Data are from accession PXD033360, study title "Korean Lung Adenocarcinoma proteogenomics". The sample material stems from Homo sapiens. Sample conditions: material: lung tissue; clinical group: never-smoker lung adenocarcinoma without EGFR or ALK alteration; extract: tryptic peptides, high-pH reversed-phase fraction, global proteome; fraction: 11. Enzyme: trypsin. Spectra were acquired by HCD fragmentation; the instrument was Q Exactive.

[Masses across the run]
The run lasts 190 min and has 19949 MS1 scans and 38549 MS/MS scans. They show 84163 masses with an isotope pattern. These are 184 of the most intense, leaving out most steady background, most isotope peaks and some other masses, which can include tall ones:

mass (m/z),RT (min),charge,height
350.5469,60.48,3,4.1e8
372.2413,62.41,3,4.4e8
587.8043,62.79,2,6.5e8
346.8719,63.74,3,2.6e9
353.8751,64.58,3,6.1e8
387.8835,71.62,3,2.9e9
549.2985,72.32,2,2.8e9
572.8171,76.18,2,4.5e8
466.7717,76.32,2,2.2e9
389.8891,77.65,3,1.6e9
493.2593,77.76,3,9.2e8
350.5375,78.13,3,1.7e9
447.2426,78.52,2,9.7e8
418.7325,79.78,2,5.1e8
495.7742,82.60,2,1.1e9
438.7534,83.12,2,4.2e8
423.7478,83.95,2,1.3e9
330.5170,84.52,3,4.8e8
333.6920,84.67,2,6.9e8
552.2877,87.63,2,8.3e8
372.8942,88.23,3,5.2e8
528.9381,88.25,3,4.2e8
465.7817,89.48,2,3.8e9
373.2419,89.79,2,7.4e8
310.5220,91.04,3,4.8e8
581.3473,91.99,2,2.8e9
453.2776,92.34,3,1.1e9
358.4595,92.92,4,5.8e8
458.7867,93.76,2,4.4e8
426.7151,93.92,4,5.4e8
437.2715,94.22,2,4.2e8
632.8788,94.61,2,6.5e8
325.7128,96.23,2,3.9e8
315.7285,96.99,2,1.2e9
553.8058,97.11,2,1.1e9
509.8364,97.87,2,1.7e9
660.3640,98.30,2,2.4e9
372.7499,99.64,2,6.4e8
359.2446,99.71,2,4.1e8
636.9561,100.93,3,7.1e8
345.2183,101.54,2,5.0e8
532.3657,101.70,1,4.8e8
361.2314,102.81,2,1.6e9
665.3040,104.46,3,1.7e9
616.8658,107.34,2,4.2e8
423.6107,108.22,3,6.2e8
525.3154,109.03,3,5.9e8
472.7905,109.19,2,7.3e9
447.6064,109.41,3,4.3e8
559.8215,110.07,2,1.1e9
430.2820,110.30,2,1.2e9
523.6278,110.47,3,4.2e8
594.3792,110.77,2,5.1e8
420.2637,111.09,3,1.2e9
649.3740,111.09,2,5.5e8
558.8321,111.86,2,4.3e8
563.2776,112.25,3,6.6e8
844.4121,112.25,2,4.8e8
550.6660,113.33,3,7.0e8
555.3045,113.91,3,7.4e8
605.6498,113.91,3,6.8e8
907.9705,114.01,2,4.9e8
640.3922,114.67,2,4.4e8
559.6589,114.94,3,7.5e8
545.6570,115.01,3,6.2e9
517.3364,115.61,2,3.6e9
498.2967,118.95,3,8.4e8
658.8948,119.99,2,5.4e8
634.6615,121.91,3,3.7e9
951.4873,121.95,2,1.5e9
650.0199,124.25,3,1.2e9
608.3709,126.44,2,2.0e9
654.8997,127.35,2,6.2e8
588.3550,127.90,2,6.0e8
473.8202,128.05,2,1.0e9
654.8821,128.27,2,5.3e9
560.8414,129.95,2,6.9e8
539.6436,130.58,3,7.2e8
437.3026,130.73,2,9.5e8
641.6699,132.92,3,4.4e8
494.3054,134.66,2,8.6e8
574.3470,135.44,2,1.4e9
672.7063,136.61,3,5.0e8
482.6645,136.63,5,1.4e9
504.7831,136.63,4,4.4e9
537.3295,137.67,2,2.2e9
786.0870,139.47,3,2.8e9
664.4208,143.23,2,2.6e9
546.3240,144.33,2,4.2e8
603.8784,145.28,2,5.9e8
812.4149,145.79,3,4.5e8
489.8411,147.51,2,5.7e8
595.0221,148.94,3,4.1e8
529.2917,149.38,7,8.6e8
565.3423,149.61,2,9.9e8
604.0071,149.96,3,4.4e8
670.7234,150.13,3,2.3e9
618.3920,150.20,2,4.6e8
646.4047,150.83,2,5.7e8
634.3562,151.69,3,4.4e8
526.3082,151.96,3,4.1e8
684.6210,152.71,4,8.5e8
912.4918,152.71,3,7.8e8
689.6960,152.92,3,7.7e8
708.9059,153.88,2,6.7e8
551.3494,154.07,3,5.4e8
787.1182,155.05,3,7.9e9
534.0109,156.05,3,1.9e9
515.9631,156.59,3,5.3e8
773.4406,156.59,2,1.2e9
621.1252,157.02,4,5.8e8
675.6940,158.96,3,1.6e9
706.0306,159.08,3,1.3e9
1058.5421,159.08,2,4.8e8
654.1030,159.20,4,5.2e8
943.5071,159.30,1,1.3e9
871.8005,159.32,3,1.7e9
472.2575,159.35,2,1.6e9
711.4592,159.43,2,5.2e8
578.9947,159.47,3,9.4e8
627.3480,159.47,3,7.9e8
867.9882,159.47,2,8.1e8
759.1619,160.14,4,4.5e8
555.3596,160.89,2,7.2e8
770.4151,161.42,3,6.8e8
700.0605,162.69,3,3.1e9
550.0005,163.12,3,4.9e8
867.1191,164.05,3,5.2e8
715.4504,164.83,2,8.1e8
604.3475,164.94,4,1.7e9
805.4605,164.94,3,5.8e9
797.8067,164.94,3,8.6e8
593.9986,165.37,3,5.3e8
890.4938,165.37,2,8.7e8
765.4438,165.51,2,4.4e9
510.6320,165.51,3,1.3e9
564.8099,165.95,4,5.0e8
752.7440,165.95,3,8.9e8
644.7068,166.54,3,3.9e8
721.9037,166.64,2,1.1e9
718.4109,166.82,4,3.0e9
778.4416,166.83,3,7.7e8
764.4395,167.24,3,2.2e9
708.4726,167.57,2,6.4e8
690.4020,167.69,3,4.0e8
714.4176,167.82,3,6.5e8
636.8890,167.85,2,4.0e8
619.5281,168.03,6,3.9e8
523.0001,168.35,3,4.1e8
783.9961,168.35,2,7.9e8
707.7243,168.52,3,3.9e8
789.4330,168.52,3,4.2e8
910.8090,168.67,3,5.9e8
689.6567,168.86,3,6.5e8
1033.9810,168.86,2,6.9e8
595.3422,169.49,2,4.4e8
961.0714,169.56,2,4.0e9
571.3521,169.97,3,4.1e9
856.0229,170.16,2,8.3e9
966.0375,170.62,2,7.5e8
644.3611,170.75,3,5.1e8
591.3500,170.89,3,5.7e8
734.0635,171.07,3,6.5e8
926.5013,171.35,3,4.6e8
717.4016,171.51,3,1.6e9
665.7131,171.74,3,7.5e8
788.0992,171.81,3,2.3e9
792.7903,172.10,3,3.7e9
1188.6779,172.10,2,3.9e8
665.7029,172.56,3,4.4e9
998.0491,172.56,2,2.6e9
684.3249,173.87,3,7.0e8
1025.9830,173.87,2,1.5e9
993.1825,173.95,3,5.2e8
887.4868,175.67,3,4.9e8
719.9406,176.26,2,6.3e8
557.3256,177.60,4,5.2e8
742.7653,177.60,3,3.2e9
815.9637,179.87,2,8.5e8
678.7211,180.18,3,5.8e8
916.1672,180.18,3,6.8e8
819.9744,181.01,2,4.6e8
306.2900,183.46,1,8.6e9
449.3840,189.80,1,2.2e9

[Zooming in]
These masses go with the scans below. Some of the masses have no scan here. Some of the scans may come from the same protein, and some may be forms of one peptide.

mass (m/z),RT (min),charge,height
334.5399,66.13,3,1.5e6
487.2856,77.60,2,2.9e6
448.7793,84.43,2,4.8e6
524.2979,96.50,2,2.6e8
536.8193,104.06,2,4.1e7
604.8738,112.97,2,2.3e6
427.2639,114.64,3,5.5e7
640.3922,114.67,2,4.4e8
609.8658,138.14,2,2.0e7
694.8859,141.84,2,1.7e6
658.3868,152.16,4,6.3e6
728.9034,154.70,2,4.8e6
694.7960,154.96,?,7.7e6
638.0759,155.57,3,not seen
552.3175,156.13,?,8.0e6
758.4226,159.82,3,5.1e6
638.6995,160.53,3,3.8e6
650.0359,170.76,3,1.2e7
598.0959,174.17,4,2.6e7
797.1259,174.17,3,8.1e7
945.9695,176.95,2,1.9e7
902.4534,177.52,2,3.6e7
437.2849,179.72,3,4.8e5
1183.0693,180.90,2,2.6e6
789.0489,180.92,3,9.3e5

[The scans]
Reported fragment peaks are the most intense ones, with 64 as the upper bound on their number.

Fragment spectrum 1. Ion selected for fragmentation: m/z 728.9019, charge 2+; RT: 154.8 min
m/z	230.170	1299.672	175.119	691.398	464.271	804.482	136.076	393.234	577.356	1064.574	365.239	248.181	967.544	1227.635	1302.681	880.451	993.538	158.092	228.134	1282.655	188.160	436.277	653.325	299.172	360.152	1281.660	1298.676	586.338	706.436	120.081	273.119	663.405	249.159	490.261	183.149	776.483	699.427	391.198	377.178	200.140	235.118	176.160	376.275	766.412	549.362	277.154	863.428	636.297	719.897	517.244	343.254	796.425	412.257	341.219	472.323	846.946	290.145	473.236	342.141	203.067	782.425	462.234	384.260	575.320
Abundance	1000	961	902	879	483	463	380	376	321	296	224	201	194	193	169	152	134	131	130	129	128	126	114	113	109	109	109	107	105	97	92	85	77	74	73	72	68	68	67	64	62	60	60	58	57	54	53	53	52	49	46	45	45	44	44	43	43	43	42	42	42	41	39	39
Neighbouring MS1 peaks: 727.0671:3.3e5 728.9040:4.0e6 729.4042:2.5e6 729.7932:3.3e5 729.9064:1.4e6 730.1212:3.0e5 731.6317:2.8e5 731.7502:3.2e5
Call: [TMT6plex]-YAINIYLSDR (99%)
Protein: Polypeptide N-acetylgalactosaminyltransferase 4 (GALNT4, Q8N4A0)
Fragment assignments:
m/z 175.119: y1 +R
m/z 290.145: y2 +D
m/z 377.178: y3 +S
m/z 490.261: y4 +L
m/z 653.325: y5 +Y
m/z 766.412: y6 +I
m/z 880.451: y7 +N
m/z 993.538: y8 +I
m/z 1064.574: y9 +A
m/z 393.234: b1 +[TMT6plex]-Y
m/z 464.271: b2 +A
m/z 577.356: b3 +I
m/z 691.398: b4 +N
m/z 804.482: b5 +I
m/z 967.544: b6 +Y
m/z 158.092: y1-NH3
m/z 273.119: y2-NH3
m/z 360.152: y3-NH3
m/z 473.236: y4-NH3
m/z 636.297: y5-NH3
m/z 863.428: y7-NH3
m/z 365.239: a1
m/z 436.277: a2
m/z 549.362: a3
m/z 663.405: a4
m/z 776.483: a5
m/z 719.897: precursor-H2O++
m/z 200.140: internal IN-CO
m/z 203.067: internal SD
m/z 228.134: internal IN
m/z 249.159: internal IY-CO
m/z 277.154: internal IY
m/z 299.172: internal AIN
m/z 341.219: internal INI
m/z 391.198: internal NIY
m/z 412.257: internal AINI
m/z 136.076: immonium Y
m/z 230.170: intact tag

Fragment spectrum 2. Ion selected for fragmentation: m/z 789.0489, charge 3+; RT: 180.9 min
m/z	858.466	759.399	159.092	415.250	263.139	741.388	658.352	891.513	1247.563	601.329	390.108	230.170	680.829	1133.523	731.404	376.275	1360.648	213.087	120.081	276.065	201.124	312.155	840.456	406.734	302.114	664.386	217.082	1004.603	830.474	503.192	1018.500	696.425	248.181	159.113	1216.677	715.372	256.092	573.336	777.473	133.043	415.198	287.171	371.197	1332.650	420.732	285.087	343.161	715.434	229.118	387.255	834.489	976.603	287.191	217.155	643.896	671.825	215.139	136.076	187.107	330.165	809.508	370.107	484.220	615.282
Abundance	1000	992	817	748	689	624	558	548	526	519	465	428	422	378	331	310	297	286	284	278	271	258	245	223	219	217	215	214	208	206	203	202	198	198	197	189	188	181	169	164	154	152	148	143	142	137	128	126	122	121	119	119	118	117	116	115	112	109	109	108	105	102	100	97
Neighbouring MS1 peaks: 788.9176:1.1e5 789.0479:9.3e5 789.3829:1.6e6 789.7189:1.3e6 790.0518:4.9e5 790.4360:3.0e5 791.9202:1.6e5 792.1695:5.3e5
Call: [TMT6plex]-GQWGTVC[Carbamidomethyl]DNLWDLTDASVV (99%)
Protein: Galectin-3-binding protein (LGALS3BP, Q08380)
Fragment assignments:
m/z 217.155: y2 +VV
m/z 287.191: b1 +[TMT6plex]-G
m/z 415.250: b2 +Q
m/z 601.329: b3 +W
m/z 658.352: b4 +G
m/z 759.399: b5 +T
m/z 858.466: b6 +V
m/z 1018.500: b7 +C[Carbamidomethyl]
m/z 1133.523: b8 +D
m/z 1247.563: b9 +N
m/z 1360.648: b10 +L
m/z 741.388: b5-H2O
m/z 840.456: b6-H2O
m/z 387.255: a2
m/z 573.336: a3
m/z 731.404: a5
m/z 830.474: a6
m/z 1332.650: a10
m/z 159.113: internal SV-CO
m/z 187.107: internal SV
m/z 201.124: internal TV
m/z 215.139: internal LT
m/z 217.082: internal TD
m/z 229.118: internal DL
m/z 276.065: internal C[Carbamidomethyl]D
m/z 302.114: internal WD
m/z 312.155: internal DLT-H2O
m/z 330.165: internal DLT
m/z 343.161: internal DNL
m/z 390.108: internal C[Carbamidomethyl]DN
m/z 415.198: internal LWD
m/z 503.192: internal C[Carbamidomethyl]DNL
m/z 133.043: immonium C(cam)
m/z 159.092: immonium W
m/z 230.170: intact tag

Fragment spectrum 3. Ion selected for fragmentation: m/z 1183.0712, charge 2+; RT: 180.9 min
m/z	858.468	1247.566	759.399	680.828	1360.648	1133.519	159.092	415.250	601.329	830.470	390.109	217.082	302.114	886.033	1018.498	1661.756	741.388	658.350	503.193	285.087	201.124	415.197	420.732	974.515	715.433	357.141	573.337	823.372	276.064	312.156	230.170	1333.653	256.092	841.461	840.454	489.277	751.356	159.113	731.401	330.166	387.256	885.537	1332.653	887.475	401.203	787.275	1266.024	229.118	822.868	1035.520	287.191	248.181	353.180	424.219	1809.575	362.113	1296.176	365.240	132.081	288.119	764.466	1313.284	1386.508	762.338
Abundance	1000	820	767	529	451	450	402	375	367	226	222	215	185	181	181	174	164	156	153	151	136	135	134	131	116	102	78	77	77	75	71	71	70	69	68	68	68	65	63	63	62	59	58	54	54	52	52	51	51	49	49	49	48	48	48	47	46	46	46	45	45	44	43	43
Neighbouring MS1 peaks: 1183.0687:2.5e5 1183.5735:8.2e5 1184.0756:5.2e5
Same neutral mass as scan 2, at another charge and at about the same time. The peaks in common include that scan's b3, b4, b5, b6, b7, b8, b9 and b10.
Call: [TMT6plex]-GQWGTVC[Carbamidomethyl]DNLWDLTDASVV (99%)
Protein: Galectin-3-binding protein (LGALS3BP, Q08380)
Fragment assignments:
m/z 287.191: b1 +[TMT6plex]-G
m/z 415.250: b2 +Q
m/z 601.329: b3 +W
m/z 658.350: b4 +G
m/z 759.399: b5 +T
m/z 858.468: b6 +V
m/z 1018.498: b7 +C[Carbamidomethyl]
m/z 1133.519: b8 +D
m/z 1247.566: b9 +N
m/z 1360.648: b10 +L
m/z 1661.756: b12 +WD
m/z 741.388: b5-H2O
m/z 840.454: b6-H2O
m/z 387.256: a2
m/z 573.337: a3
m/z 731.401: a5
m/z 830.470: a6
m/z 1332.653: a10
m/z 201.124: internal TV
m/z 217.082: internal TD
m/z 229.118: internal DL
m/z 276.064: internal C[Carbamidomethyl]D
m/z 288.119: internal TDA
m/z 302.114: internal WD
m/z 312.156: internal DLT-H2O
m/z 330.166: internal DLT
m/z 390.109: internal C[Carbamidomethyl]DN
m/z 401.203: internal LTDA
m/z 415.197: internal LWD
m/z 503.193: internal C[Carbamidomethyl]DNL
m/z 159.092: immonium W
m/z 230.170: intact tag
m/z 841.461: b6-H2O isotope
m/z 1333.653: a10 isotope

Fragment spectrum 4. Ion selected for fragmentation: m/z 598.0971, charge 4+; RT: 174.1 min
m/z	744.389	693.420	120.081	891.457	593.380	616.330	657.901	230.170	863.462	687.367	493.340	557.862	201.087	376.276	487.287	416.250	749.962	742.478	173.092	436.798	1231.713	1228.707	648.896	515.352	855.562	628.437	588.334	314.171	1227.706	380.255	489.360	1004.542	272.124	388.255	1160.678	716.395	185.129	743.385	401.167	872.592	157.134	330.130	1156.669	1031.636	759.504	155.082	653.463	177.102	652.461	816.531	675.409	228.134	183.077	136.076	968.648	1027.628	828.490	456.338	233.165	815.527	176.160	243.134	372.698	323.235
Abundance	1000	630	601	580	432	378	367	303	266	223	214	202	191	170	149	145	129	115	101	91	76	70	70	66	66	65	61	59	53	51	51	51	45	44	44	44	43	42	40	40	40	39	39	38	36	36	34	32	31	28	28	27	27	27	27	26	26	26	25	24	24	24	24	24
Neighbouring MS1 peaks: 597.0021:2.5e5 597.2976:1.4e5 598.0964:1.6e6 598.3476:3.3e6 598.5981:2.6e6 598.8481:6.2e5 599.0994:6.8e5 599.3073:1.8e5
Call: [TMT6plex]-WAEAGFLAEAELLNLRK[TMT6plex] (99%)
Protein: Transketolase (TKT, P29401)
Fragment assignments:
m/z 376.276: y1 +K[TMT6plex]
m/z 323.235: y3++ +LR
m/z 759.504: y4 +N
m/z 380.255: y4++
m/z 872.592: y5 +L
m/z 436.798: y5++
m/z 493.340: y6++ +L
m/z 557.862: y7++ +E
m/z 593.380: y8++ +A
m/z 657.901: y9++ +E
m/z 693.420: y10++ +A
m/z 749.962: y11++ +L
m/z 416.250: b1 +[TMT6plex]-W
m/z 487.287: b2 +A
m/z 616.330: b3 +E
m/z 687.367: b4 +A
m/z 744.389: b5 +G
m/z 891.457: b6 +F
m/z 1004.542: b7 +L
m/z 515.352: y2-NH3
m/z 628.437: y3-NH3
m/z 742.478: y4-NH3
m/z 855.562: y5-NH3
m/z 968.648: y6-NH3
m/z 648.896: y9-H2O++
m/z 388.255: a1
m/z 588.334: a3
m/z 716.395: a5
m/z 863.462: a6
m/z 157.134: internal LA-CO
m/z 173.092: internal AE-CO
m/z 183.077: internal AE-H2O
m/z 185.129: internal LA
m/z 201.087: internal AE
m/z 228.134: internal LN
m/z 243.134: internal EL
m/z 272.124: internal AEA
m/z 314.171: internal LAE
m/z 330.130: internal EAE
m/z 401.167: internal AEAE
m/z 120.081: immonium F
m/z 230.170: intact tag

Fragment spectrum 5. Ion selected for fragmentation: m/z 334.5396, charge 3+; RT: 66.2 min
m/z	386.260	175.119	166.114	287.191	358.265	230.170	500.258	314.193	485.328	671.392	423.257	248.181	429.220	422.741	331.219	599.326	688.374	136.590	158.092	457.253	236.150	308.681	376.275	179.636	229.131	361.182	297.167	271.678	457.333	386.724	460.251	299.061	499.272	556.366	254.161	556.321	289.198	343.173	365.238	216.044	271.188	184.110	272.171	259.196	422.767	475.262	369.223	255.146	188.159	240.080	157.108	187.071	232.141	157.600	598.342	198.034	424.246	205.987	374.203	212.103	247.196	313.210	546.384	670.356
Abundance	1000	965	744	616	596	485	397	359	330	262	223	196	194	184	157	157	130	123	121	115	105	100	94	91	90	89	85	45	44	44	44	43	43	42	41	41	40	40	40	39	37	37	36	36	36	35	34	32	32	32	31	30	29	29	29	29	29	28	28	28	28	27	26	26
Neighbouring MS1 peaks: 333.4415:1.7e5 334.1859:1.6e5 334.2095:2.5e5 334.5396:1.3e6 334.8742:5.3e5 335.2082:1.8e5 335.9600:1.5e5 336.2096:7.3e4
Call: [TMT6plex]-GVVADRR (98%)
Protein: Galactoside alpha-(1,2)-fucosyltransferase 2 (FUT2, Q10981)
Fragment assignments:
m/z 175.119: y1 +R
m/z 331.219: y2 +R
m/z 166.114: y2++
m/z 308.681: y5++ +VAD
m/z 287.191: b1 +[TMT6plex]-G
m/z 386.260: b2 +V
m/z 485.328: b3 +V
m/z 556.366: b4 +A
m/z 671.392: b5 +D
m/z 157.108: y1-H2O
m/z 158.092: y1-NH3
m/z 313.210: y2-H2O
m/z 314.193: y2-NH3
m/z 157.600: y2-NH3++
m/z 429.220: y3-NH3
m/z 499.272: y4-H2O
m/z 500.258: y4-NH3
m/z 598.342: y5-H2O
m/z 599.326: y5-NH3
m/z 259.196: a1
m/z 358.265: a2
m/z 457.333: a3
m/z 187.071: internal AD
m/z 343.173: internal ADR
m/z 230.170: intact tag

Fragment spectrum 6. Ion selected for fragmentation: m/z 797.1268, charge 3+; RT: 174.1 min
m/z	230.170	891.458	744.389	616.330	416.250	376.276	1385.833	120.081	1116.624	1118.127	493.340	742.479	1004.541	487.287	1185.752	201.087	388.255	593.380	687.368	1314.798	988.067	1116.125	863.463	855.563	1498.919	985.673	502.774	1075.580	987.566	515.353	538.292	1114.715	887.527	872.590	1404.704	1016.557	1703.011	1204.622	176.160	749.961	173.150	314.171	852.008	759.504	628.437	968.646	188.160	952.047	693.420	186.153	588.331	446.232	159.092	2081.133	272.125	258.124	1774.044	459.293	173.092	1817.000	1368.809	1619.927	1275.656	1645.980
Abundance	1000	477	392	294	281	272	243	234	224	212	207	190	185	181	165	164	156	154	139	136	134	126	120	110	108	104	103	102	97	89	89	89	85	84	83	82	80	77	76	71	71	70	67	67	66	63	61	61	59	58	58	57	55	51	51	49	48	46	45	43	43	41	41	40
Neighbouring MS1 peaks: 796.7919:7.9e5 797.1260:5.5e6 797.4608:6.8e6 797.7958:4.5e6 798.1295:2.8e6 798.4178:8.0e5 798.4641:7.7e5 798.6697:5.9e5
The same neutral mass as scan 4, in a different charge state and at about the same time. Recurring here: scan 4's b7, y1, y4, y5, y6++, y8++, y10++ and y11++.
Call: [TMT6plex]-WAEAGFLAEAELLNLRK[TMT6plex] (99%)
Protein: Transketolase (TKT, P29401)
Fragment assignments:
m/z 376.276: y1 +K[TMT6plex]
m/z 759.504: y4 +NLR
m/z 872.590: y5 +L
m/z 985.673: y6 +L
m/z 493.340: y6++
m/z 1114.715: y7 +E
m/z 1185.752: y8 +A
m/z 593.380: y8++
m/z 1314.798: y9 +E
m/z 1385.833: y10 +A
m/z 693.420: y10++
m/z 1498.919: y11 +L
m/z 749.961: y11++
m/z 1645.980: y12 +F
m/z 1703.011: y13 +G
m/z 852.008: y13++
m/z 1774.044: y14 +A
m/z 887.527: y14++
m/z 952.047: y15++ +E
m/z 987.566: y16++ +A
m/z 416.250: b1 +[TMT6plex]-W
m/z 487.287: b2 +A
m/z 616.330: b3 +E
m/z 687.368: b4 +A
m/z 744.389: b5 +G
m/z 891.458: b6 +F
m/z 1004.541: b7 +L
m/z 1075.580: b8 +A
m/z 1204.622: b9 +E
m/z 1275.656: b10 +A
m/z 1404.704: b11 +E
m/z 515.353: y2-NH3
m/z 628.437: y3-NH3
m/z 742.479: y4-NH3
m/z 855.563: y5-NH3
m/z 968.646: y6-NH3
m/z 1368.809: y10-NH3
m/z 388.255: a1
m/z 459.293: a2
m/z 588.331: a3
m/z 863.463: a6
m/z 173.092: internal AE-CO
m/z 201.087: internal AE
m/z 272.125: internal AEA
m/z 314.171: internal LAE
m/z 120.081: immonium F
m/z 159.092: immonium W
m/z 230.170: intact tag
m/z 988.067: y16++ isotope

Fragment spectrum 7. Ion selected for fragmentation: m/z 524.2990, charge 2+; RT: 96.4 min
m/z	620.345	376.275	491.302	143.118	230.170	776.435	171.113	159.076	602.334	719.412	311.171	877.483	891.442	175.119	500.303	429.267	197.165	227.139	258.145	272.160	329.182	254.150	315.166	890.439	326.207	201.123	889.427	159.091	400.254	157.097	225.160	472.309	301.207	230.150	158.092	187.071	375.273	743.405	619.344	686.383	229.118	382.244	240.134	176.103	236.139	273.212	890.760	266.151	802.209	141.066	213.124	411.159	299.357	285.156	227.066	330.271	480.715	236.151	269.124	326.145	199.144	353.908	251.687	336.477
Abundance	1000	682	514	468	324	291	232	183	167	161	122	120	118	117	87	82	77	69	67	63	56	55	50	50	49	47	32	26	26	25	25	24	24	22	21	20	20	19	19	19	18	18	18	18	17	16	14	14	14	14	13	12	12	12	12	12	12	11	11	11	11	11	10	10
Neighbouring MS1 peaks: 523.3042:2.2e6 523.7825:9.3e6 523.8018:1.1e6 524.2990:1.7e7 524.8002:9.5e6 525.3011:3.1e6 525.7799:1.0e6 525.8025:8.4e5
Call: GITGVEDK[TMT6plex] (99%)
Protein: Transketolase (TKT, P29401)
Fragment assignments:
m/z 376.275: y1 +K[TMT6plex]
m/z 491.302: y2 +D
m/z 620.345: y3 +E
m/z 719.412: y4 +V
m/z 776.435: y5 +G
m/z 877.483: y6 +T
m/z 171.113: b2 +GI
m/z 272.160: b3 +T
m/z 329.182: b4 +G
m/z 602.334: y3-H2O
m/z 254.150: b3-H2O
m/z 311.171: b4-H2O
m/z 143.118: a2
m/z 141.066: internal TG-H2O
m/z 157.097: internal GV
m/z 159.076: internal TG
m/z 201.123: internal VE-CO
m/z 229.118: internal VE
m/z 240.134: internal TGV-H2O
m/z 258.145: internal TGV
m/z 230.170: intact tag

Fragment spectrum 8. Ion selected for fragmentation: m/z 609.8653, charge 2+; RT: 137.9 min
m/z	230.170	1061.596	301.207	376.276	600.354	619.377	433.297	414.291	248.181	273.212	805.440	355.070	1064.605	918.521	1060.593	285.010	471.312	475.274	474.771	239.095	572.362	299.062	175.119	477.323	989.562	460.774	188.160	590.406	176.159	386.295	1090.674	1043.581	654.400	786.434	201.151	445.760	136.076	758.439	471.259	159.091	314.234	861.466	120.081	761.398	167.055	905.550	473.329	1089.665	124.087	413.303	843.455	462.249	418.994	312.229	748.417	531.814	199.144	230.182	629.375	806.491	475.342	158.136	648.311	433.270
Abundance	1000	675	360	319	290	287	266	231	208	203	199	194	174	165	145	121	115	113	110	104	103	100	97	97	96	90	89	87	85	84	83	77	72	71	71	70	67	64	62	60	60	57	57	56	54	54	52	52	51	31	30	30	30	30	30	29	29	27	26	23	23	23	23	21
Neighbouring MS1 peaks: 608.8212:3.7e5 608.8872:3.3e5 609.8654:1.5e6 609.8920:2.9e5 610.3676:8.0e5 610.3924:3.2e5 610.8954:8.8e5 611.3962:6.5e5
Call: [TMT6plex]-ALGEWGK[TMT6plex] (99%)
Protein: Polypeptide N-acetylgalactosaminyltransferase 4 (GALNT4, Q8N4A0)
Fragment assignments:
m/z 376.276: y1 +K[TMT6plex]
m/z 433.297: y2 +G
m/z 619.377: y3 +W
m/z 748.417: y4 +E
m/z 805.440: y5 +G
m/z 918.521: y6 +L
m/z 301.207: b1 +[TMT6plex]-A
m/z 414.291: b2 +L
m/z 471.312: b3 +G
m/z 600.354: b4 +E
m/z 786.434: b5 +W
m/z 843.455: b6 +G
m/z 273.212: a1
m/z 386.295: a2
m/z 572.362: a4
m/z 758.439: a5
m/z 159.091: immonium W
m/z 230.170: intact tag

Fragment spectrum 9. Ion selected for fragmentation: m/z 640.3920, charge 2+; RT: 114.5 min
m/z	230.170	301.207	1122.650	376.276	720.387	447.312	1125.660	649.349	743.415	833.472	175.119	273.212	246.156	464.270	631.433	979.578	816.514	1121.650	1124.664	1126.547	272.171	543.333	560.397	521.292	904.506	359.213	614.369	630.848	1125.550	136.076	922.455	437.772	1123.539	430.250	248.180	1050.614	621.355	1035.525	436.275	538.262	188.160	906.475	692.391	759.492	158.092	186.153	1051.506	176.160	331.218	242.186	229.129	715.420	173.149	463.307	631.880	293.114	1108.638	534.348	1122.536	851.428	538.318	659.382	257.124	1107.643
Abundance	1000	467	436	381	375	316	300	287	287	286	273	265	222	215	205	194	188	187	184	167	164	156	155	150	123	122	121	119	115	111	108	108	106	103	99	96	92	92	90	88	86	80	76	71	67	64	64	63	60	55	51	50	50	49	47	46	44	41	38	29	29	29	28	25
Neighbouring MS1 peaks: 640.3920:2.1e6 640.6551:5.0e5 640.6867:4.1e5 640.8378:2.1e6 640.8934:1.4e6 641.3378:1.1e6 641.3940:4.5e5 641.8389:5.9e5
Call: [TMT6plex]-AYGQALAK[TMT6plex] (99%)
Protein: Transketolase (TKT, P29401)
Fragment assignments:
m/z 376.276: y1 +K[TMT6plex]
m/z 447.312: y2 +A
m/z 560.397: y3 +L
m/z 631.433: y4 +A
m/z 759.492: y5 +Q
m/z 816.514: y6 +G
m/z 979.578: y7 +Y
m/z 301.207: b1 +[TMT6plex]-A
m/z 464.270: b2 +Y
m/z 521.292: b3 +G
m/z 649.349: b4 +Q
m/z 720.387: b5 +A
m/z 833.472: b6 +L
m/z 904.506: b7 +A
m/z 273.212: a1
m/z 436.275: a2
m/z 621.355: a4
m/z 692.391: a5
m/z 631.880: precursor-NH3++
m/z 257.124: internal GQA
m/z 136.076: immonium Y
m/z 230.170: intact tag
Another precursor seems to contribute: [TMT6plex]-EALAEYEAR (2+, m/z 640.84): y1 175.119, y2 246.156, b2 430.250, y4 538.262, b3 543.333, b4 614.369, b5 743.415, y7 851.428, b6 906.475, b7 1035.525

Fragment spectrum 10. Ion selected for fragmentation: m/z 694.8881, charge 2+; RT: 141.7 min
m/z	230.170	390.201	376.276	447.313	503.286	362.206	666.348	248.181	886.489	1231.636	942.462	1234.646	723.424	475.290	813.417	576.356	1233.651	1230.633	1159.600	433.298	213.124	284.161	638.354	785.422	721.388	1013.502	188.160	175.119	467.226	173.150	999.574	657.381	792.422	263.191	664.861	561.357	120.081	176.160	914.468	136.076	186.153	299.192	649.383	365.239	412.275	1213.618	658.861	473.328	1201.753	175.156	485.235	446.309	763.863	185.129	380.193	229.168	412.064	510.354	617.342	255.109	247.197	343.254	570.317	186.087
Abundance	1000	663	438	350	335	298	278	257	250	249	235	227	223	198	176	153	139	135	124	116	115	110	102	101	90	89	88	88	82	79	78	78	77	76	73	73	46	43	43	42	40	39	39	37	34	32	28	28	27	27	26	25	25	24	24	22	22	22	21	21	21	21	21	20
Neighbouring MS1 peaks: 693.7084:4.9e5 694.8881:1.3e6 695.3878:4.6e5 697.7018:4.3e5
Call: [TMT6plex]-C[Carbamidomethyl]IYFEAK[TMT6plex] (99%)
Protein: Ribosome biogenesis protein BRX1 homolog (BRIX1, Q8TDN6)
Fragment assignments:
m/z 376.276: y1 +K[TMT6plex]
m/z 447.313: y2 +A
m/z 576.356: y3 +E
m/z 723.424: y4 +F
m/z 886.489: y5 +Y
m/z 999.574: y6 +I
m/z 390.201: b1 +[TMT6plex]-C[Carbamidomethyl]
m/z 503.286: b2 +I
m/z 666.348: b3 +Y
m/z 813.417: b4 +F
m/z 942.462: b5 +E
m/z 1013.502: b6 +A
m/z 362.206: a1
m/z 475.290: a2
m/z 638.354: a3
m/z 785.422: a4
m/z 914.468: a5
m/z 120.081: immonium F
m/z 136.076: immonium Y
m/z 230.170: intact tag

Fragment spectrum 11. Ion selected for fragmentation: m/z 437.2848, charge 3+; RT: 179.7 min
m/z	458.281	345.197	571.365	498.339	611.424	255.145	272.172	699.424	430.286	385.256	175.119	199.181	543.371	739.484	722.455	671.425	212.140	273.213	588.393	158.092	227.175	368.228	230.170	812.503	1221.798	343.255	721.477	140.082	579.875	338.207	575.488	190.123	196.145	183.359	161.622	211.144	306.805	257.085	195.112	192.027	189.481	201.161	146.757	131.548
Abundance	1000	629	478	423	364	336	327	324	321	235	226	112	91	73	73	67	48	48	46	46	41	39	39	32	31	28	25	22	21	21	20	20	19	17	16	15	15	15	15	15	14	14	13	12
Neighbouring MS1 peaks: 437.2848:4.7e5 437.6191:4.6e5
Call: [TMT6plex]-DLLQLLLPR (99%)
Protein: Galectin-3-binding protein (LGALS3BP, Q08380)
Fragment assignments:
m/z 175.119: y1 +R
m/z 272.172: y2 +P
m/z 385.256: y3 +L
m/z 498.339: y4 +L
m/z 611.424: y5 +L
m/z 739.484: y6 +Q
m/z 345.197: b1 +[TMT6plex]-D
m/z 458.281: b2 +L
m/z 571.365: b3 +L
m/z 699.424: b4 +Q
m/z 812.503: b5 +L
m/z 158.092: y1-NH3
m/z 255.145: y2-NH3
m/z 368.228: y3-NH3
m/z 722.455: y6-NH3
m/z 430.286: a2
m/z 543.371: a3
m/z 671.425: a4
m/z 199.181: internal LL-CO
m/z 211.144: internal LP
m/z 227.175: internal LL
m/z 230.170: intact tag

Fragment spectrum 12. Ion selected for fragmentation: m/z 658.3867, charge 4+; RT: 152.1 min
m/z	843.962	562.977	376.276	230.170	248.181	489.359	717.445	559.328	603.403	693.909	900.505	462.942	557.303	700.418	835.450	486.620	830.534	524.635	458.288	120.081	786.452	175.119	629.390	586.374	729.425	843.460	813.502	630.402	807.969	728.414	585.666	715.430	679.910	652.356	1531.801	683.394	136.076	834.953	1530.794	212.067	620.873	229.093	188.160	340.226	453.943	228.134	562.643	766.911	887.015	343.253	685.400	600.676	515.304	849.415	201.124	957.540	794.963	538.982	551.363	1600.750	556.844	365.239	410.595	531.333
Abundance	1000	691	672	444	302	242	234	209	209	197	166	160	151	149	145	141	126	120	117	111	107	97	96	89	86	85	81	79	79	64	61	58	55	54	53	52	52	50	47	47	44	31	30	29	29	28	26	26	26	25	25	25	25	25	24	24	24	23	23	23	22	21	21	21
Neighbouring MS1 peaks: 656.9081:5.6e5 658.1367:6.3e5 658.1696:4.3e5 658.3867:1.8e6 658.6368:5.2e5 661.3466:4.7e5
Call: [TMT6plex]-K[TMT6plex]GRDTLQEANDILNNLK[TMT6plex] as its M+1 isotope (99%)
Protein: Laminin subunit gamma-1 (LAMC1, P11047)
Fragment assignments:
m/z 376.276: y1 +K[TMT6plex]
m/z 489.359: y2 +L
m/z 603.403: y3 +N
m/z 717.445: y4 +N
m/z 830.534: y5 +L
m/z 458.288: b4++
m/z 629.390: b7++ +TLQ
m/z 693.909: b8++ +E
m/z 462.942: b8+++
m/z 729.425: b9++ +A
m/z 486.620: b9+++
m/z 786.452: b10++ +N
m/z 524.635: b10+++
m/z 843.962: b11++ +D
m/z 562.977: b11+++
m/z 900.505: b12++ +I
m/z 600.676: b12+++
m/z 586.374: y3-NH3
m/z 700.418: y4-NH3
m/z 813.502: y5-NH3
m/z 556.844: b6-NH3++
m/z 620.873: b7-NH3++
m/z 685.400: b8-NH3++
m/z 834.953: b11-H2O++
m/z 835.450: b11-NH3++
m/z 228.134: internal LN
m/z 229.093: internal NN
m/z 230.170: intact tag

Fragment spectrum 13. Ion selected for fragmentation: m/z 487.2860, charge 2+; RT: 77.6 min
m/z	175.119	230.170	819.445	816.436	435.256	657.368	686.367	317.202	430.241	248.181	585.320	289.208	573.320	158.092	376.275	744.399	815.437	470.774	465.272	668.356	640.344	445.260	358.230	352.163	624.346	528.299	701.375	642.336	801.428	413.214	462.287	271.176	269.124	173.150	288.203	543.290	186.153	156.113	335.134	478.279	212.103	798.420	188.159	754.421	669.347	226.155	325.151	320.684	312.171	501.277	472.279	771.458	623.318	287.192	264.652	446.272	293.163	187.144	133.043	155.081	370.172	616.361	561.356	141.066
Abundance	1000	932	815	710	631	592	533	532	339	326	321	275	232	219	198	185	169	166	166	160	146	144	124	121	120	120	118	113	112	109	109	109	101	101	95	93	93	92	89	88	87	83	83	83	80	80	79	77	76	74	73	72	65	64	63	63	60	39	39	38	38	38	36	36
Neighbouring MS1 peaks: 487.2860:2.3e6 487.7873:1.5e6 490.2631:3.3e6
Call: [TMT6plex]-SPNGTIR (98%)
Protein: Isocitrate dehydrogenase [NADP] cytoplasmic (IDH1, O75874) (or a close relative)
Fragment assignments:
m/z 175.119: y1 +R
m/z 288.203: y2 +I
m/z 446.272: y4 +GT
m/z 657.368: y6 +PN
m/z 317.202: b1 +[TMT6plex]-S
m/z 528.299: b3 +PN
m/z 585.320: b4 +G
m/z 686.367: b5 +T
m/z 158.092: y1-NH3
m/z 271.176: y2-NH3
m/z 543.290: y5-NH3
m/z 640.344: y6-NH3
m/z 668.356: b5-H2O
m/z 669.347: b5-NH3
m/z 289.208: a1
m/z 478.279: precursor-H2O++
m/z 269.124: internal PNG
m/z 370.172: internal PNGT
m/z 230.170: intact tag

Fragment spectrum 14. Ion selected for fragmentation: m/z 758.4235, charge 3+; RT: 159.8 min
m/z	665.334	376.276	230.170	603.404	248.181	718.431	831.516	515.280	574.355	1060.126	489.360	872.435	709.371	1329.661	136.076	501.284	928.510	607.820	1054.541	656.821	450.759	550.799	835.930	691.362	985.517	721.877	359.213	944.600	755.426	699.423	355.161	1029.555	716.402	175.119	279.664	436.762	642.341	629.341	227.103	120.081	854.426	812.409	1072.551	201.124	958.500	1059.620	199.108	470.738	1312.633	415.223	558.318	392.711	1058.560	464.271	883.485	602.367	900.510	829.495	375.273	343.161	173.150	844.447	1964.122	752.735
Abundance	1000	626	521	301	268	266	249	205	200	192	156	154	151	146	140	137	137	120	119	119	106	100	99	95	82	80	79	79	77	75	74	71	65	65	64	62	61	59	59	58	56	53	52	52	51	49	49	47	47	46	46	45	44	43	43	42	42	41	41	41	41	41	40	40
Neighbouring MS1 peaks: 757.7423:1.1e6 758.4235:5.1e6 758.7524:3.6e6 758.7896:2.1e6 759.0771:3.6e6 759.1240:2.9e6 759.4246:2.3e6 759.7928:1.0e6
Call: [TMT6plex]-GRDTLQEANDILN[Deamidated]NLK[TMT6plex] (99%)
Protein: Laminin subunit gamma-1 (LAMC1, P11047)
Fragment assignments:
m/z 376.276: y1 +K[TMT6plex]
m/z 489.360: y2 +L
m/z 603.404: y3 +N
m/z 718.431: y4 +N[Deamidated]
m/z 831.516: y5 +L
m/z 944.600: y6 +I
m/z 1059.620: y7 +D
m/z 558.318: b3 +[TMT6plex]-GRD
m/z 279.664: b3++
m/z 900.510: b6 +TLQ
m/z 450.759: b6++
m/z 1029.555: b7 +E
m/z 515.280: b7++
m/z 550.799: b8++ +A
m/z 607.820: b9++ +N
m/z 1329.661: b10 +D
m/z 665.334: b10++
m/z 721.877: b11++ +I
m/z 835.930: b13++ +LN[Deamidated]
m/z 985.517: y15-NH3++
m/z 642.341: b4-NH3
m/z 755.426: b5-NH3
m/z 883.485: b6-NH3
m/z 1312.633: b10-NH3
m/z 656.821: b10-NH3++
m/z 343.161: internal NDI
m/z 230.170: intact tag

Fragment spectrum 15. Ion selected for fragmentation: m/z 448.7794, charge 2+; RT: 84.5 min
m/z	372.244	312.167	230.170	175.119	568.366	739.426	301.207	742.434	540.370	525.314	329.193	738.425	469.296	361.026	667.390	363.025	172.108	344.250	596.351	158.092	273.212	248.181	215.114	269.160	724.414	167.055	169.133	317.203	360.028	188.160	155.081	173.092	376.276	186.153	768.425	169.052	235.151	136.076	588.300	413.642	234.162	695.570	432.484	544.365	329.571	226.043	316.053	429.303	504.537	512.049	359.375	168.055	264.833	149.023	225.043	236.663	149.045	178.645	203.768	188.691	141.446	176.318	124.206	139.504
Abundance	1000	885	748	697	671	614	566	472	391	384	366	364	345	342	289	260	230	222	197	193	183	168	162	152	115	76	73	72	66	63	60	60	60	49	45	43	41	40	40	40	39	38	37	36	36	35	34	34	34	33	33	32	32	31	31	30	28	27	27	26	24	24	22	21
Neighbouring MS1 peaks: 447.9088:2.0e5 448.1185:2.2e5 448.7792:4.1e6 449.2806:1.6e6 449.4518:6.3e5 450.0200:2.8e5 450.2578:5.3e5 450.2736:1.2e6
Call: [TMT6plex]-AAPVPGR (90%)
Protein: Bcl-2-related ovarian killer protein (BOK, Q9UMX3)
Fragment assignments:
m/z 175.119: y1 +R
m/z 329.193: y3 +PG
m/z 525.314: y5 +PV
m/z 596.351: y6 +A
m/z 301.207: b1 +[TMT6plex]-A
m/z 372.244: b2 +A
m/z 469.296: b3 +P
m/z 568.366: b4 +V
m/z 158.092: y1-NH3
m/z 215.114: y2-NH3
m/z 312.167: y3-NH3
m/z 273.212: a1
m/z 344.250: a2
m/z 540.370: a4
m/z 155.081: internal PG
m/z 230.170: intact tag

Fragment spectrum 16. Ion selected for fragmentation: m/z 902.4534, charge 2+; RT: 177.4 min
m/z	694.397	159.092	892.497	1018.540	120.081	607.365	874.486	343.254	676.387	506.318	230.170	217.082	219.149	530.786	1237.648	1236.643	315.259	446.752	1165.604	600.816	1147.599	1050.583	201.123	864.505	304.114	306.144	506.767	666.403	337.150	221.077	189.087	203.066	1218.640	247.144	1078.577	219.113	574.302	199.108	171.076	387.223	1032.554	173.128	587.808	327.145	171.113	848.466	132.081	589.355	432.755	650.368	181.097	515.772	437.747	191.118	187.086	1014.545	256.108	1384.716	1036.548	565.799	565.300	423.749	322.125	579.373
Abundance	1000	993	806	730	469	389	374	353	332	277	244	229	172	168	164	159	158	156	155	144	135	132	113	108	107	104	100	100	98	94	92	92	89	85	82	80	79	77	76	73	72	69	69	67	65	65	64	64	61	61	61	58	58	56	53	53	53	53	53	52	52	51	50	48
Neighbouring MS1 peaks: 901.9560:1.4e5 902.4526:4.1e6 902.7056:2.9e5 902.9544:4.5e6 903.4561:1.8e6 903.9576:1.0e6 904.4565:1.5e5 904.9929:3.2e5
Call: [TMT6plex]-IYTSPTWSAFVTDS (99%)
Protein: Galectin-3-binding protein (LGALS3BP, Q08380)
Fragment assignments:
m/z 221.077: y2 +DS
m/z 322.125: y3 +T
m/z 343.254: b1 +[TMT6plex]-I
m/z 506.318: b2 +Y
m/z 607.365: b3 +T
m/z 694.397: b4 +S
m/z 892.497: b6 +PT
m/z 1078.577: b7 +W
m/z 1165.604: b8 +S
m/z 1236.643: b9 +A
m/z 203.066: y2-H2O
m/z 304.114: y3-H2O
m/z 589.355: b3-H2O
m/z 676.387: b4-H2O
m/z 874.486: b6-H2O
m/z 1147.599: b8-H2O
m/z 1218.640: b9-H2O
m/z 315.259: a1
m/z 579.373: a3
m/z 666.403: a4
m/z 864.505: a6
m/z 1050.583: a7
m/z 171.076: internal TS-H2O
m/z 171.113: internal PT-CO
m/z 173.128: internal VT-CO
m/z 181.097: internal PT-H2O
m/z 189.087: internal TS
m/z 191.118: internal AF-CO
m/z 199.108: internal PT
m/z 201.123: internal VT
m/z 217.082: internal TD
m/z 219.113: internal AF
m/z 219.149: internal FV-CO
m/z 247.144: internal FV
m/z 306.144: internal SAF
m/z 120.081: immonium F
m/z 159.092: immonium W
m/z 230.170: intact tag
m/z 1237.648: b9 isotope

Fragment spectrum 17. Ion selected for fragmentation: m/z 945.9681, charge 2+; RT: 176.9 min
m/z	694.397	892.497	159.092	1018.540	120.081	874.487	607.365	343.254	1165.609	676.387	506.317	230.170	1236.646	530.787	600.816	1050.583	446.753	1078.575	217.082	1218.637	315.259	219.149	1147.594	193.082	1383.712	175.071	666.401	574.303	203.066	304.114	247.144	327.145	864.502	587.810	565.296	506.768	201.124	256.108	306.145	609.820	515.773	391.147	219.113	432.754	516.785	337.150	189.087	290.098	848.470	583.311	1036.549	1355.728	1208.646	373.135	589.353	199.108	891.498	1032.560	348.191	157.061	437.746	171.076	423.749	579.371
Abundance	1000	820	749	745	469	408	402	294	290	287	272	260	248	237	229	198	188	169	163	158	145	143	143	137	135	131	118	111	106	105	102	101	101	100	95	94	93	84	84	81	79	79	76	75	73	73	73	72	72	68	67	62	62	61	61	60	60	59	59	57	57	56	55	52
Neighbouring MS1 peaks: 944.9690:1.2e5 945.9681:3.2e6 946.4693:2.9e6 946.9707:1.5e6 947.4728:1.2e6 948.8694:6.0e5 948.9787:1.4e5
Relative to scan 16, this peptide measures about 87.03 Da heavier. Shared peaks include scan 16's b1, b2, b3, b4, b6, b7, b8 and b9.
Call: [TMT6plex]-IYTSPTWSAFVTDSS (99%)
Protein: Galectin-3-binding protein (LGALS3BP, Q08380)
Fragment assignments:
m/z 193.082: y2 +SS
m/z 343.254: b1 +[TMT6plex]-I
m/z 506.317: b2 +Y
m/z 607.365: b3 +T
m/z 694.397: b4 +S
m/z 892.497: b6 +PT
m/z 1078.575: b7 +W
m/z 1165.609: b8 +S
m/z 1236.646: b9 +A
m/z 1383.712: b10 +F
m/z 175.071: y2-H2O
m/z 290.098: y3-H2O
m/z 391.147: y4-H2O
m/z 589.353: b3-H2O
m/z 676.387: b4-H2O
m/z 874.487: b6-H2O
m/z 1147.594: b8-H2O
m/z 1218.637: b9-H2O
m/z 315.259: a1
m/z 579.371: a3
m/z 666.401: a4
m/z 864.502: a6
m/z 1050.583: a7
m/z 1208.646: a9
m/z 1355.728: a10
m/z 171.076: internal TS-H2O
m/z 189.087: internal TS
m/z 199.108: internal PT
m/z 201.124: internal VT
m/z 203.066: internal DS
m/z 217.082: internal TD
m/z 219.113: internal AF
m/z 219.149: internal FV-CO
m/z 247.144: internal FV
m/z 304.114: internal TDS
m/z 306.145: internal SAF
m/z 348.191: internal FVT
m/z 120.081: immonium F
m/z 159.092: immonium W
m/z 230.170: intact tag

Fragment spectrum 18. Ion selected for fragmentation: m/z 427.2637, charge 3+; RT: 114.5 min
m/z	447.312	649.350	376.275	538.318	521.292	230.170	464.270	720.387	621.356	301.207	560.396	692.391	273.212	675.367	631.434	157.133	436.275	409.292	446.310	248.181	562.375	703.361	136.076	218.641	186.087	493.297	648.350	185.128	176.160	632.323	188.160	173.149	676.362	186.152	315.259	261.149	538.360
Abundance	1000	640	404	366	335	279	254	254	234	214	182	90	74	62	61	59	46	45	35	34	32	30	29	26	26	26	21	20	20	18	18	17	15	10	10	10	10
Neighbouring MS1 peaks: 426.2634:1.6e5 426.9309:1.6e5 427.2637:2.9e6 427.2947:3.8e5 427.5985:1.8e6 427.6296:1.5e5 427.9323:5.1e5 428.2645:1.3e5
The same neutral mass as scan 9, in a different charge state and at about the same time. The peaks in common include scan 9's b2, b3, b4, b5, y1, y2, y3 and y4.
Call: [TMT6plex]-AYGQALAK[TMT6plex] (99%)
Protein: Transketolase (TKT, P29401)
Fragment assignments:
m/z 376.275: y1 +K[TMT6plex]
m/z 447.312: y2 +A
m/z 560.396: y3 +L
m/z 631.434: y4 +A
m/z 301.207: b1 +[TMT6plex]-A
m/z 464.270: b2 +Y
m/z 521.292: b3 +G
m/z 649.350: b4 +Q
m/z 720.387: b5 +A
m/z 632.323: b4-NH3
m/z 703.361: b5-NH3
m/z 273.212: a1
m/z 436.275: a2
m/z 493.297: a3
m/z 621.356: a4
m/z 692.391: a5
m/z 157.133: internal AL-CO
m/z 185.128: internal AL
m/z 186.087: internal GQ
m/z 136.076: immonium Y
m/z 230.170: intact tag

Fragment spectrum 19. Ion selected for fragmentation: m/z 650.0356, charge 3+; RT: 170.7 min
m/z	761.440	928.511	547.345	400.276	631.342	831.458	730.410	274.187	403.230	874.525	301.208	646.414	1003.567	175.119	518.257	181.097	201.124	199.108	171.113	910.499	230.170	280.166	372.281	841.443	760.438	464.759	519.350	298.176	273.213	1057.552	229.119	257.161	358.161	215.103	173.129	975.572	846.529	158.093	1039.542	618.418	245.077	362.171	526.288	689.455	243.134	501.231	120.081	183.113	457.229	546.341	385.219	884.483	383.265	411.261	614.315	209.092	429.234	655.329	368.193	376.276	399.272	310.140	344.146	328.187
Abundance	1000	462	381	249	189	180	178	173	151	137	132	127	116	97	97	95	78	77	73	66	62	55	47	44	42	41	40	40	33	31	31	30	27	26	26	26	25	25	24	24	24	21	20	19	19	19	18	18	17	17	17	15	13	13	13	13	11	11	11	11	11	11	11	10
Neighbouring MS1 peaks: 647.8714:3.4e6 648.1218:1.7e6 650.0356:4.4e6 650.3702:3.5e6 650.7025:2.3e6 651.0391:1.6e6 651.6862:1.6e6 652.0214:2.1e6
Call: none found

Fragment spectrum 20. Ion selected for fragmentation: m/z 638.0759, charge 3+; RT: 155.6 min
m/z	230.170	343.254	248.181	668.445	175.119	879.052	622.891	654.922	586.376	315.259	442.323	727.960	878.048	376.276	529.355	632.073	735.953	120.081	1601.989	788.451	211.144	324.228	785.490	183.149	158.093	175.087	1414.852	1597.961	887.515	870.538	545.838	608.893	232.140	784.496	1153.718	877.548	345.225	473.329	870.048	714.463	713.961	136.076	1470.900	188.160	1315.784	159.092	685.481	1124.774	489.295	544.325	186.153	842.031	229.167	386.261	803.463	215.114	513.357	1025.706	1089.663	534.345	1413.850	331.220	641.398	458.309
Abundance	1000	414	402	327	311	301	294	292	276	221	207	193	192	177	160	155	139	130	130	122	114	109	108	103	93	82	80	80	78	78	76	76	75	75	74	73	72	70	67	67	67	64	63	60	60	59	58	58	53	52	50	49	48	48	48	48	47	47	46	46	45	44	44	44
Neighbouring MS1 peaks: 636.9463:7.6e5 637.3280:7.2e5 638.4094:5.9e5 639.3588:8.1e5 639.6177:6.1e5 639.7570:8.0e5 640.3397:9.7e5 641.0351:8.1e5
Call: [TMT6plex]-LVSGW[Oxidation]VK[TMT6plex]PIIIGR (90%)
Protein: Isocitrate dehydrogenase [NADP] cytoplasmic (IDH1, O75874)
Fragment assignments:
m/z 175.119: y1 +R
m/z 232.140: y2 +G
m/z 345.225: y3 +I
m/z 458.309: y4 +I
m/z 668.445: y6 +PI
m/z 1025.706: y7 +K[TMT6plex]
m/z 513.357: y7++
m/z 1124.774: y8 +V
m/z 1470.900: y11 +SGW[Oxidation]
m/z 735.953: y11++
m/z 785.490: y12++ +V
m/z 343.254: b1 +[TMT6plex]-L
m/z 442.323: b2 +V
m/z 529.355: b3 +S
m/z 586.376: b4 +G
m/z 788.451: b5 +W[Oxidation]
m/z 887.515: b6 +V
m/z 622.891: b7++ +K[TMT6plex]
m/z 727.960: b9++ +PI
m/z 784.496: b10++ +I
m/z 158.093: y1-NH3
m/z 215.114: y2-NH3
m/z 315.259: a1
m/z 632.073: precursor-H2O+++
m/z 183.149: internal PI-CO
m/z 211.144: internal PI
m/z 324.228: internal PII
m/z 159.092: immonium W
m/z 230.170: intact tag

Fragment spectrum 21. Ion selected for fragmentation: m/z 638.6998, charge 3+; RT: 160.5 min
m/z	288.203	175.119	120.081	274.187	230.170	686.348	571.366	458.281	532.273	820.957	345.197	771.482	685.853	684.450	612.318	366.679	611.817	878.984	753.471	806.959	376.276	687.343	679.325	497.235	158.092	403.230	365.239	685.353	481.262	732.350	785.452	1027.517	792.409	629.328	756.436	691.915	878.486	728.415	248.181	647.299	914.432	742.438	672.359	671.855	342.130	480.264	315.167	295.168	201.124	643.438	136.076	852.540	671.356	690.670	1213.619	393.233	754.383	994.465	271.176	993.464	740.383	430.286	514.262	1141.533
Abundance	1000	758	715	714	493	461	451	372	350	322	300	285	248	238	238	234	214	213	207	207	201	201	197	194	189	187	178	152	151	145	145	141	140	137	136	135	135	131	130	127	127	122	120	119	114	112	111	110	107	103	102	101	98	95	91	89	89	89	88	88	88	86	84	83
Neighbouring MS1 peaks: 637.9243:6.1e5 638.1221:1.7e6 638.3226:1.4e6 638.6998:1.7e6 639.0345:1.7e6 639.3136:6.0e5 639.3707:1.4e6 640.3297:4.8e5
Call: [TMT6plex]-DLILSVLQRDEEVR (99%)
Protein: Synaptotagmin-like protein 4 (SYTL4, Q96C24)
Fragment assignments:
m/z 175.119: y1 +R
m/z 274.187: y2 +V
m/z 403.230: y3 +E
m/z 532.273: y4 +E
m/z 647.299: y5 +D
m/z 785.452: y13++
m/z 345.197: b1 +[TMT6plex]-D
m/z 458.281: b2 +L
m/z 571.366: b3 +I
m/z 684.450: b4 +L
m/z 771.482: b5 +S
m/z 691.915: b10++
m/z 756.436: b11++ +E
m/z 820.957: b12++ +E
m/z 158.092: y1-NH3
m/z 514.262: y4-H2O
m/z 914.432: y7-NH3
m/z 1027.517: y8-NH3
m/z 1213.619: y10-NH3
m/z 753.471: b5-H2O
m/z 852.540: b6-H2O
m/z 430.286: a2
m/z 201.124: internal LS
m/z 230.170: intact tag

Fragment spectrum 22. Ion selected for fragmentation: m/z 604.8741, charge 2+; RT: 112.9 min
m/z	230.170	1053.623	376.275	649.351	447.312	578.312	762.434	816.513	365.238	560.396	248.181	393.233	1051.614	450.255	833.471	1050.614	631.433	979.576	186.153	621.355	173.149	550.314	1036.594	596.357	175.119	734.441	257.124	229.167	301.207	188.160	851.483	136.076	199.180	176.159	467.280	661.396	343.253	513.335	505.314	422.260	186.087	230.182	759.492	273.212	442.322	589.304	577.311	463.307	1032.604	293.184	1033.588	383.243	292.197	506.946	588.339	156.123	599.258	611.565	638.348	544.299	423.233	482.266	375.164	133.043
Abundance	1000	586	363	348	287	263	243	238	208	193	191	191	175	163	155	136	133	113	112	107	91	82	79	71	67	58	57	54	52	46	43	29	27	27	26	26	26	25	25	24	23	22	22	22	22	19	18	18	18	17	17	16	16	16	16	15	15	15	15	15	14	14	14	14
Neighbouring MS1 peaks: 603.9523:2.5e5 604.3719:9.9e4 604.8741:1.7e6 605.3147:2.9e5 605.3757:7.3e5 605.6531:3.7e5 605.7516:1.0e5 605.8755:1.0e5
Against scan 18, this peptide measures about 71.04 Da lighter. Shared peaks include that scan's y1, y2, y3 and y4. Moved by the same mass: scan 18's b2 to 393.233 (b1 here), b3 to 450.255 (b2 here), b4 to 578.312 (b3 here), b5 to 649.351 (b4 here).
Call: [TMT6plex]-YGQALAK[TMT6plex] (99%)
Protein: Transketolase (TKT, P29401)
Fragment assignments:
m/z 376.275: y1 +K[TMT6plex]
m/z 447.312: y2 +A
m/z 560.396: y3 +L
m/z 631.433: y4 +A
m/z 759.492: y5 +Q
m/z 816.513: y6 +G
m/z 393.233: b1 +[TMT6plex]-Y
m/z 450.255: b2 +G
m/z 578.312: b3 +Q
m/z 649.351: b4 +A
m/z 762.434: b5 +L
m/z 833.471: b6 +A
m/z 365.238: a1
m/z 422.260: a2
m/z 550.314: a3
m/z 621.355: a4
m/z 734.441: a5
m/z 596.357: precursor-NH3++
m/z 186.087: internal GQ
m/z 257.124: internal GQA
m/z 136.076: immonium Y
m/z 230.170: intact tag

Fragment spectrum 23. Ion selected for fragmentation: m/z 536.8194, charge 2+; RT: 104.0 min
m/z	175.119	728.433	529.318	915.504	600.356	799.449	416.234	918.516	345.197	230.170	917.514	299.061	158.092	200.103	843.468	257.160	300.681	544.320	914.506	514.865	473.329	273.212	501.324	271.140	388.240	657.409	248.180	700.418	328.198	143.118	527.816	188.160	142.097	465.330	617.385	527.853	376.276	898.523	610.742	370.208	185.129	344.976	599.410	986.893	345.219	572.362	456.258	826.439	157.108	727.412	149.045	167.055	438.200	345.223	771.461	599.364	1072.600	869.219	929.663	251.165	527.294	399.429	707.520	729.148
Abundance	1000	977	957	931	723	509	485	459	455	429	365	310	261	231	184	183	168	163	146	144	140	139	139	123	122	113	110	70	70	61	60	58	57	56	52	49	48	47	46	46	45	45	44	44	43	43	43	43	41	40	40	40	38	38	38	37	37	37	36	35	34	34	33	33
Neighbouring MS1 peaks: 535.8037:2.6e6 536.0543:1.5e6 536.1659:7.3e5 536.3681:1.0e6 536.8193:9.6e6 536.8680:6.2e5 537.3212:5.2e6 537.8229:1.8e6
Call: [TMT6plex]-DAIAQAVR (99%)
Protein: Transketolase (TKT, P29401)
Fragment assignments:
m/z 175.119: y1 +R
m/z 345.223: y3 +AV
m/z 544.320: y5 +AQ
m/z 657.409: y6 +I
m/z 345.197: b1 +[TMT6plex]-D
m/z 416.234: b2 +A
m/z 529.318: b3 +I
m/z 600.356: b4 +A
m/z 799.449: b6 +QA
m/z 898.523: b7 +V
m/z 157.108: y1-H2O
m/z 158.092: y1-NH3
m/z 257.160: y2-NH3
m/z 328.198: y3-NH3
m/z 456.258: y4-NH3
m/z 527.294: y5-NH3
m/z 388.240: a2
m/z 501.324: a3
m/z 572.362: a4
m/z 771.461: a6
m/z 527.816: precursor-H2O++
m/z 185.129: internal AI
m/z 200.103: internal AQ
m/z 271.140: internal AQA
m/z 370.208: internal AQAV
m/z 230.170: intact tag

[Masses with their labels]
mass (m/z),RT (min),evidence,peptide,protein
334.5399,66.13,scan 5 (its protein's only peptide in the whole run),[TMT6plex]-GVVADRR,FUT2 (rests on one peptide)
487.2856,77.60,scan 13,[TMT6plex]-SPNGTIR,IDH1 (or a close relative)
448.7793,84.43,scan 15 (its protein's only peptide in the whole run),[TMT6plex]-AAPVPGR,BOK (rests on one peptide)
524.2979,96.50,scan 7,GITGVEDK[TMT6plex],TKT
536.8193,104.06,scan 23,[TMT6plex]-DAIAQAVR,TKT
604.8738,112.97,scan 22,[TMT6plex]-YGQALAK[TMT6plex],TKT
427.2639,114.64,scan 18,[TMT6plex]-AYGQALAK[TMT6plex],TKT
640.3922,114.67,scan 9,[TMT6plex]-AYGQALAK[TMT6plex],TKT
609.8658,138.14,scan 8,[TMT6plex]-ALGEWGK[TMT6plex],GALNT4
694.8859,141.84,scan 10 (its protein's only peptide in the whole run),[TMT6plex]-C[Carbamidomethyl]IYFEAK[TMT6plex],BRIX1 (rests on one peptide)
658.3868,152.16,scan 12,[TMT6plex]-K[TMT6plex]GRDTLQEANDILNNLK[TMT6plex] as its M+1 isotope,LAMC1
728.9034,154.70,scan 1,[TMT6plex]-YAINIYLSDR,GALNT4
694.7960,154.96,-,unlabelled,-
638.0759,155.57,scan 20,[TMT6plex]-LVSGW[Oxidation]VK[TMT6plex]PIIIGR,IDH1
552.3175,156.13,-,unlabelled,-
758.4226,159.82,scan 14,[TMT6plex]-GRDTLQEANDILN[Deamidated]NLK[TMT6plex],LAMC1
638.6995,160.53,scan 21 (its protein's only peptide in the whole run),[TMT6plex]-DLILSVLQRDEEVR,SYTL4 (rests on one peptide)
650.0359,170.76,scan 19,unlabelled,-
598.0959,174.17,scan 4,[TMT6plex]-WAEAGFLAEAELLNLRK[TMT6plex],TKT
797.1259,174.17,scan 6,[TMT6plex]-WAEAGFLAEAELLNLRK[TMT6plex],TKT
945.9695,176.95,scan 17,[TMT6plex]-IYTSPTWSAFVTDSS,LGALS3BP
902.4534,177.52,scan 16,[TMT6plex]-IYTSPTWSAFVTDS,LGALS3BP
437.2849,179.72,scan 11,[TMT6plex]-DLLQLLLPR,LGALS3BP
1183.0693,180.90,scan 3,[TMT6plex]-GQWGTVC[Carbamidomethyl]DNLWDLTDASVV,LGALS3BP
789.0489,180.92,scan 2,[TMT6plex]-GQWGTVC[Carbamidomethyl]DNLWDLTDASVV,LGALS3BP

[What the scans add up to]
- Scans 1 and 8: 2 peptides of Polypeptide N-acetylgalactosaminyltransferase 4 (GALNT4, Q8N4A0). These scans cover residues 73-79 and 100-109 of its 578 residues.
- Scans 2, 3, 11, 16 and 17: 4 peptides of Galectin-3-binding protein (LGALS3BP, Q08380). These scans cover residues 43-61, 302-310 and 408-422 of its 585 residues.
- Scans 4, 6, 7, 9, 18, 22 and 23: 5 peptides of Transketolase (TKT, P29401). These scans cover residues 86-102, 247-254, 320-327 and 610-617 of its 623 residues.
- Scans 12 and 14: 2 peptides of Laminin subunit gamma-1 (LAMC1, P11047). These scans cover residues 1355-1371 of its 1609 residues.
- Scans 13 and 20: 2 peptides of Isocitrate dehydrogenase [NADP] cytoplasmic (IDH1, O75874). These scans cover residues 94-100 and 120-132 of its 414 residues. 1 of the peptides could also come from a close relative.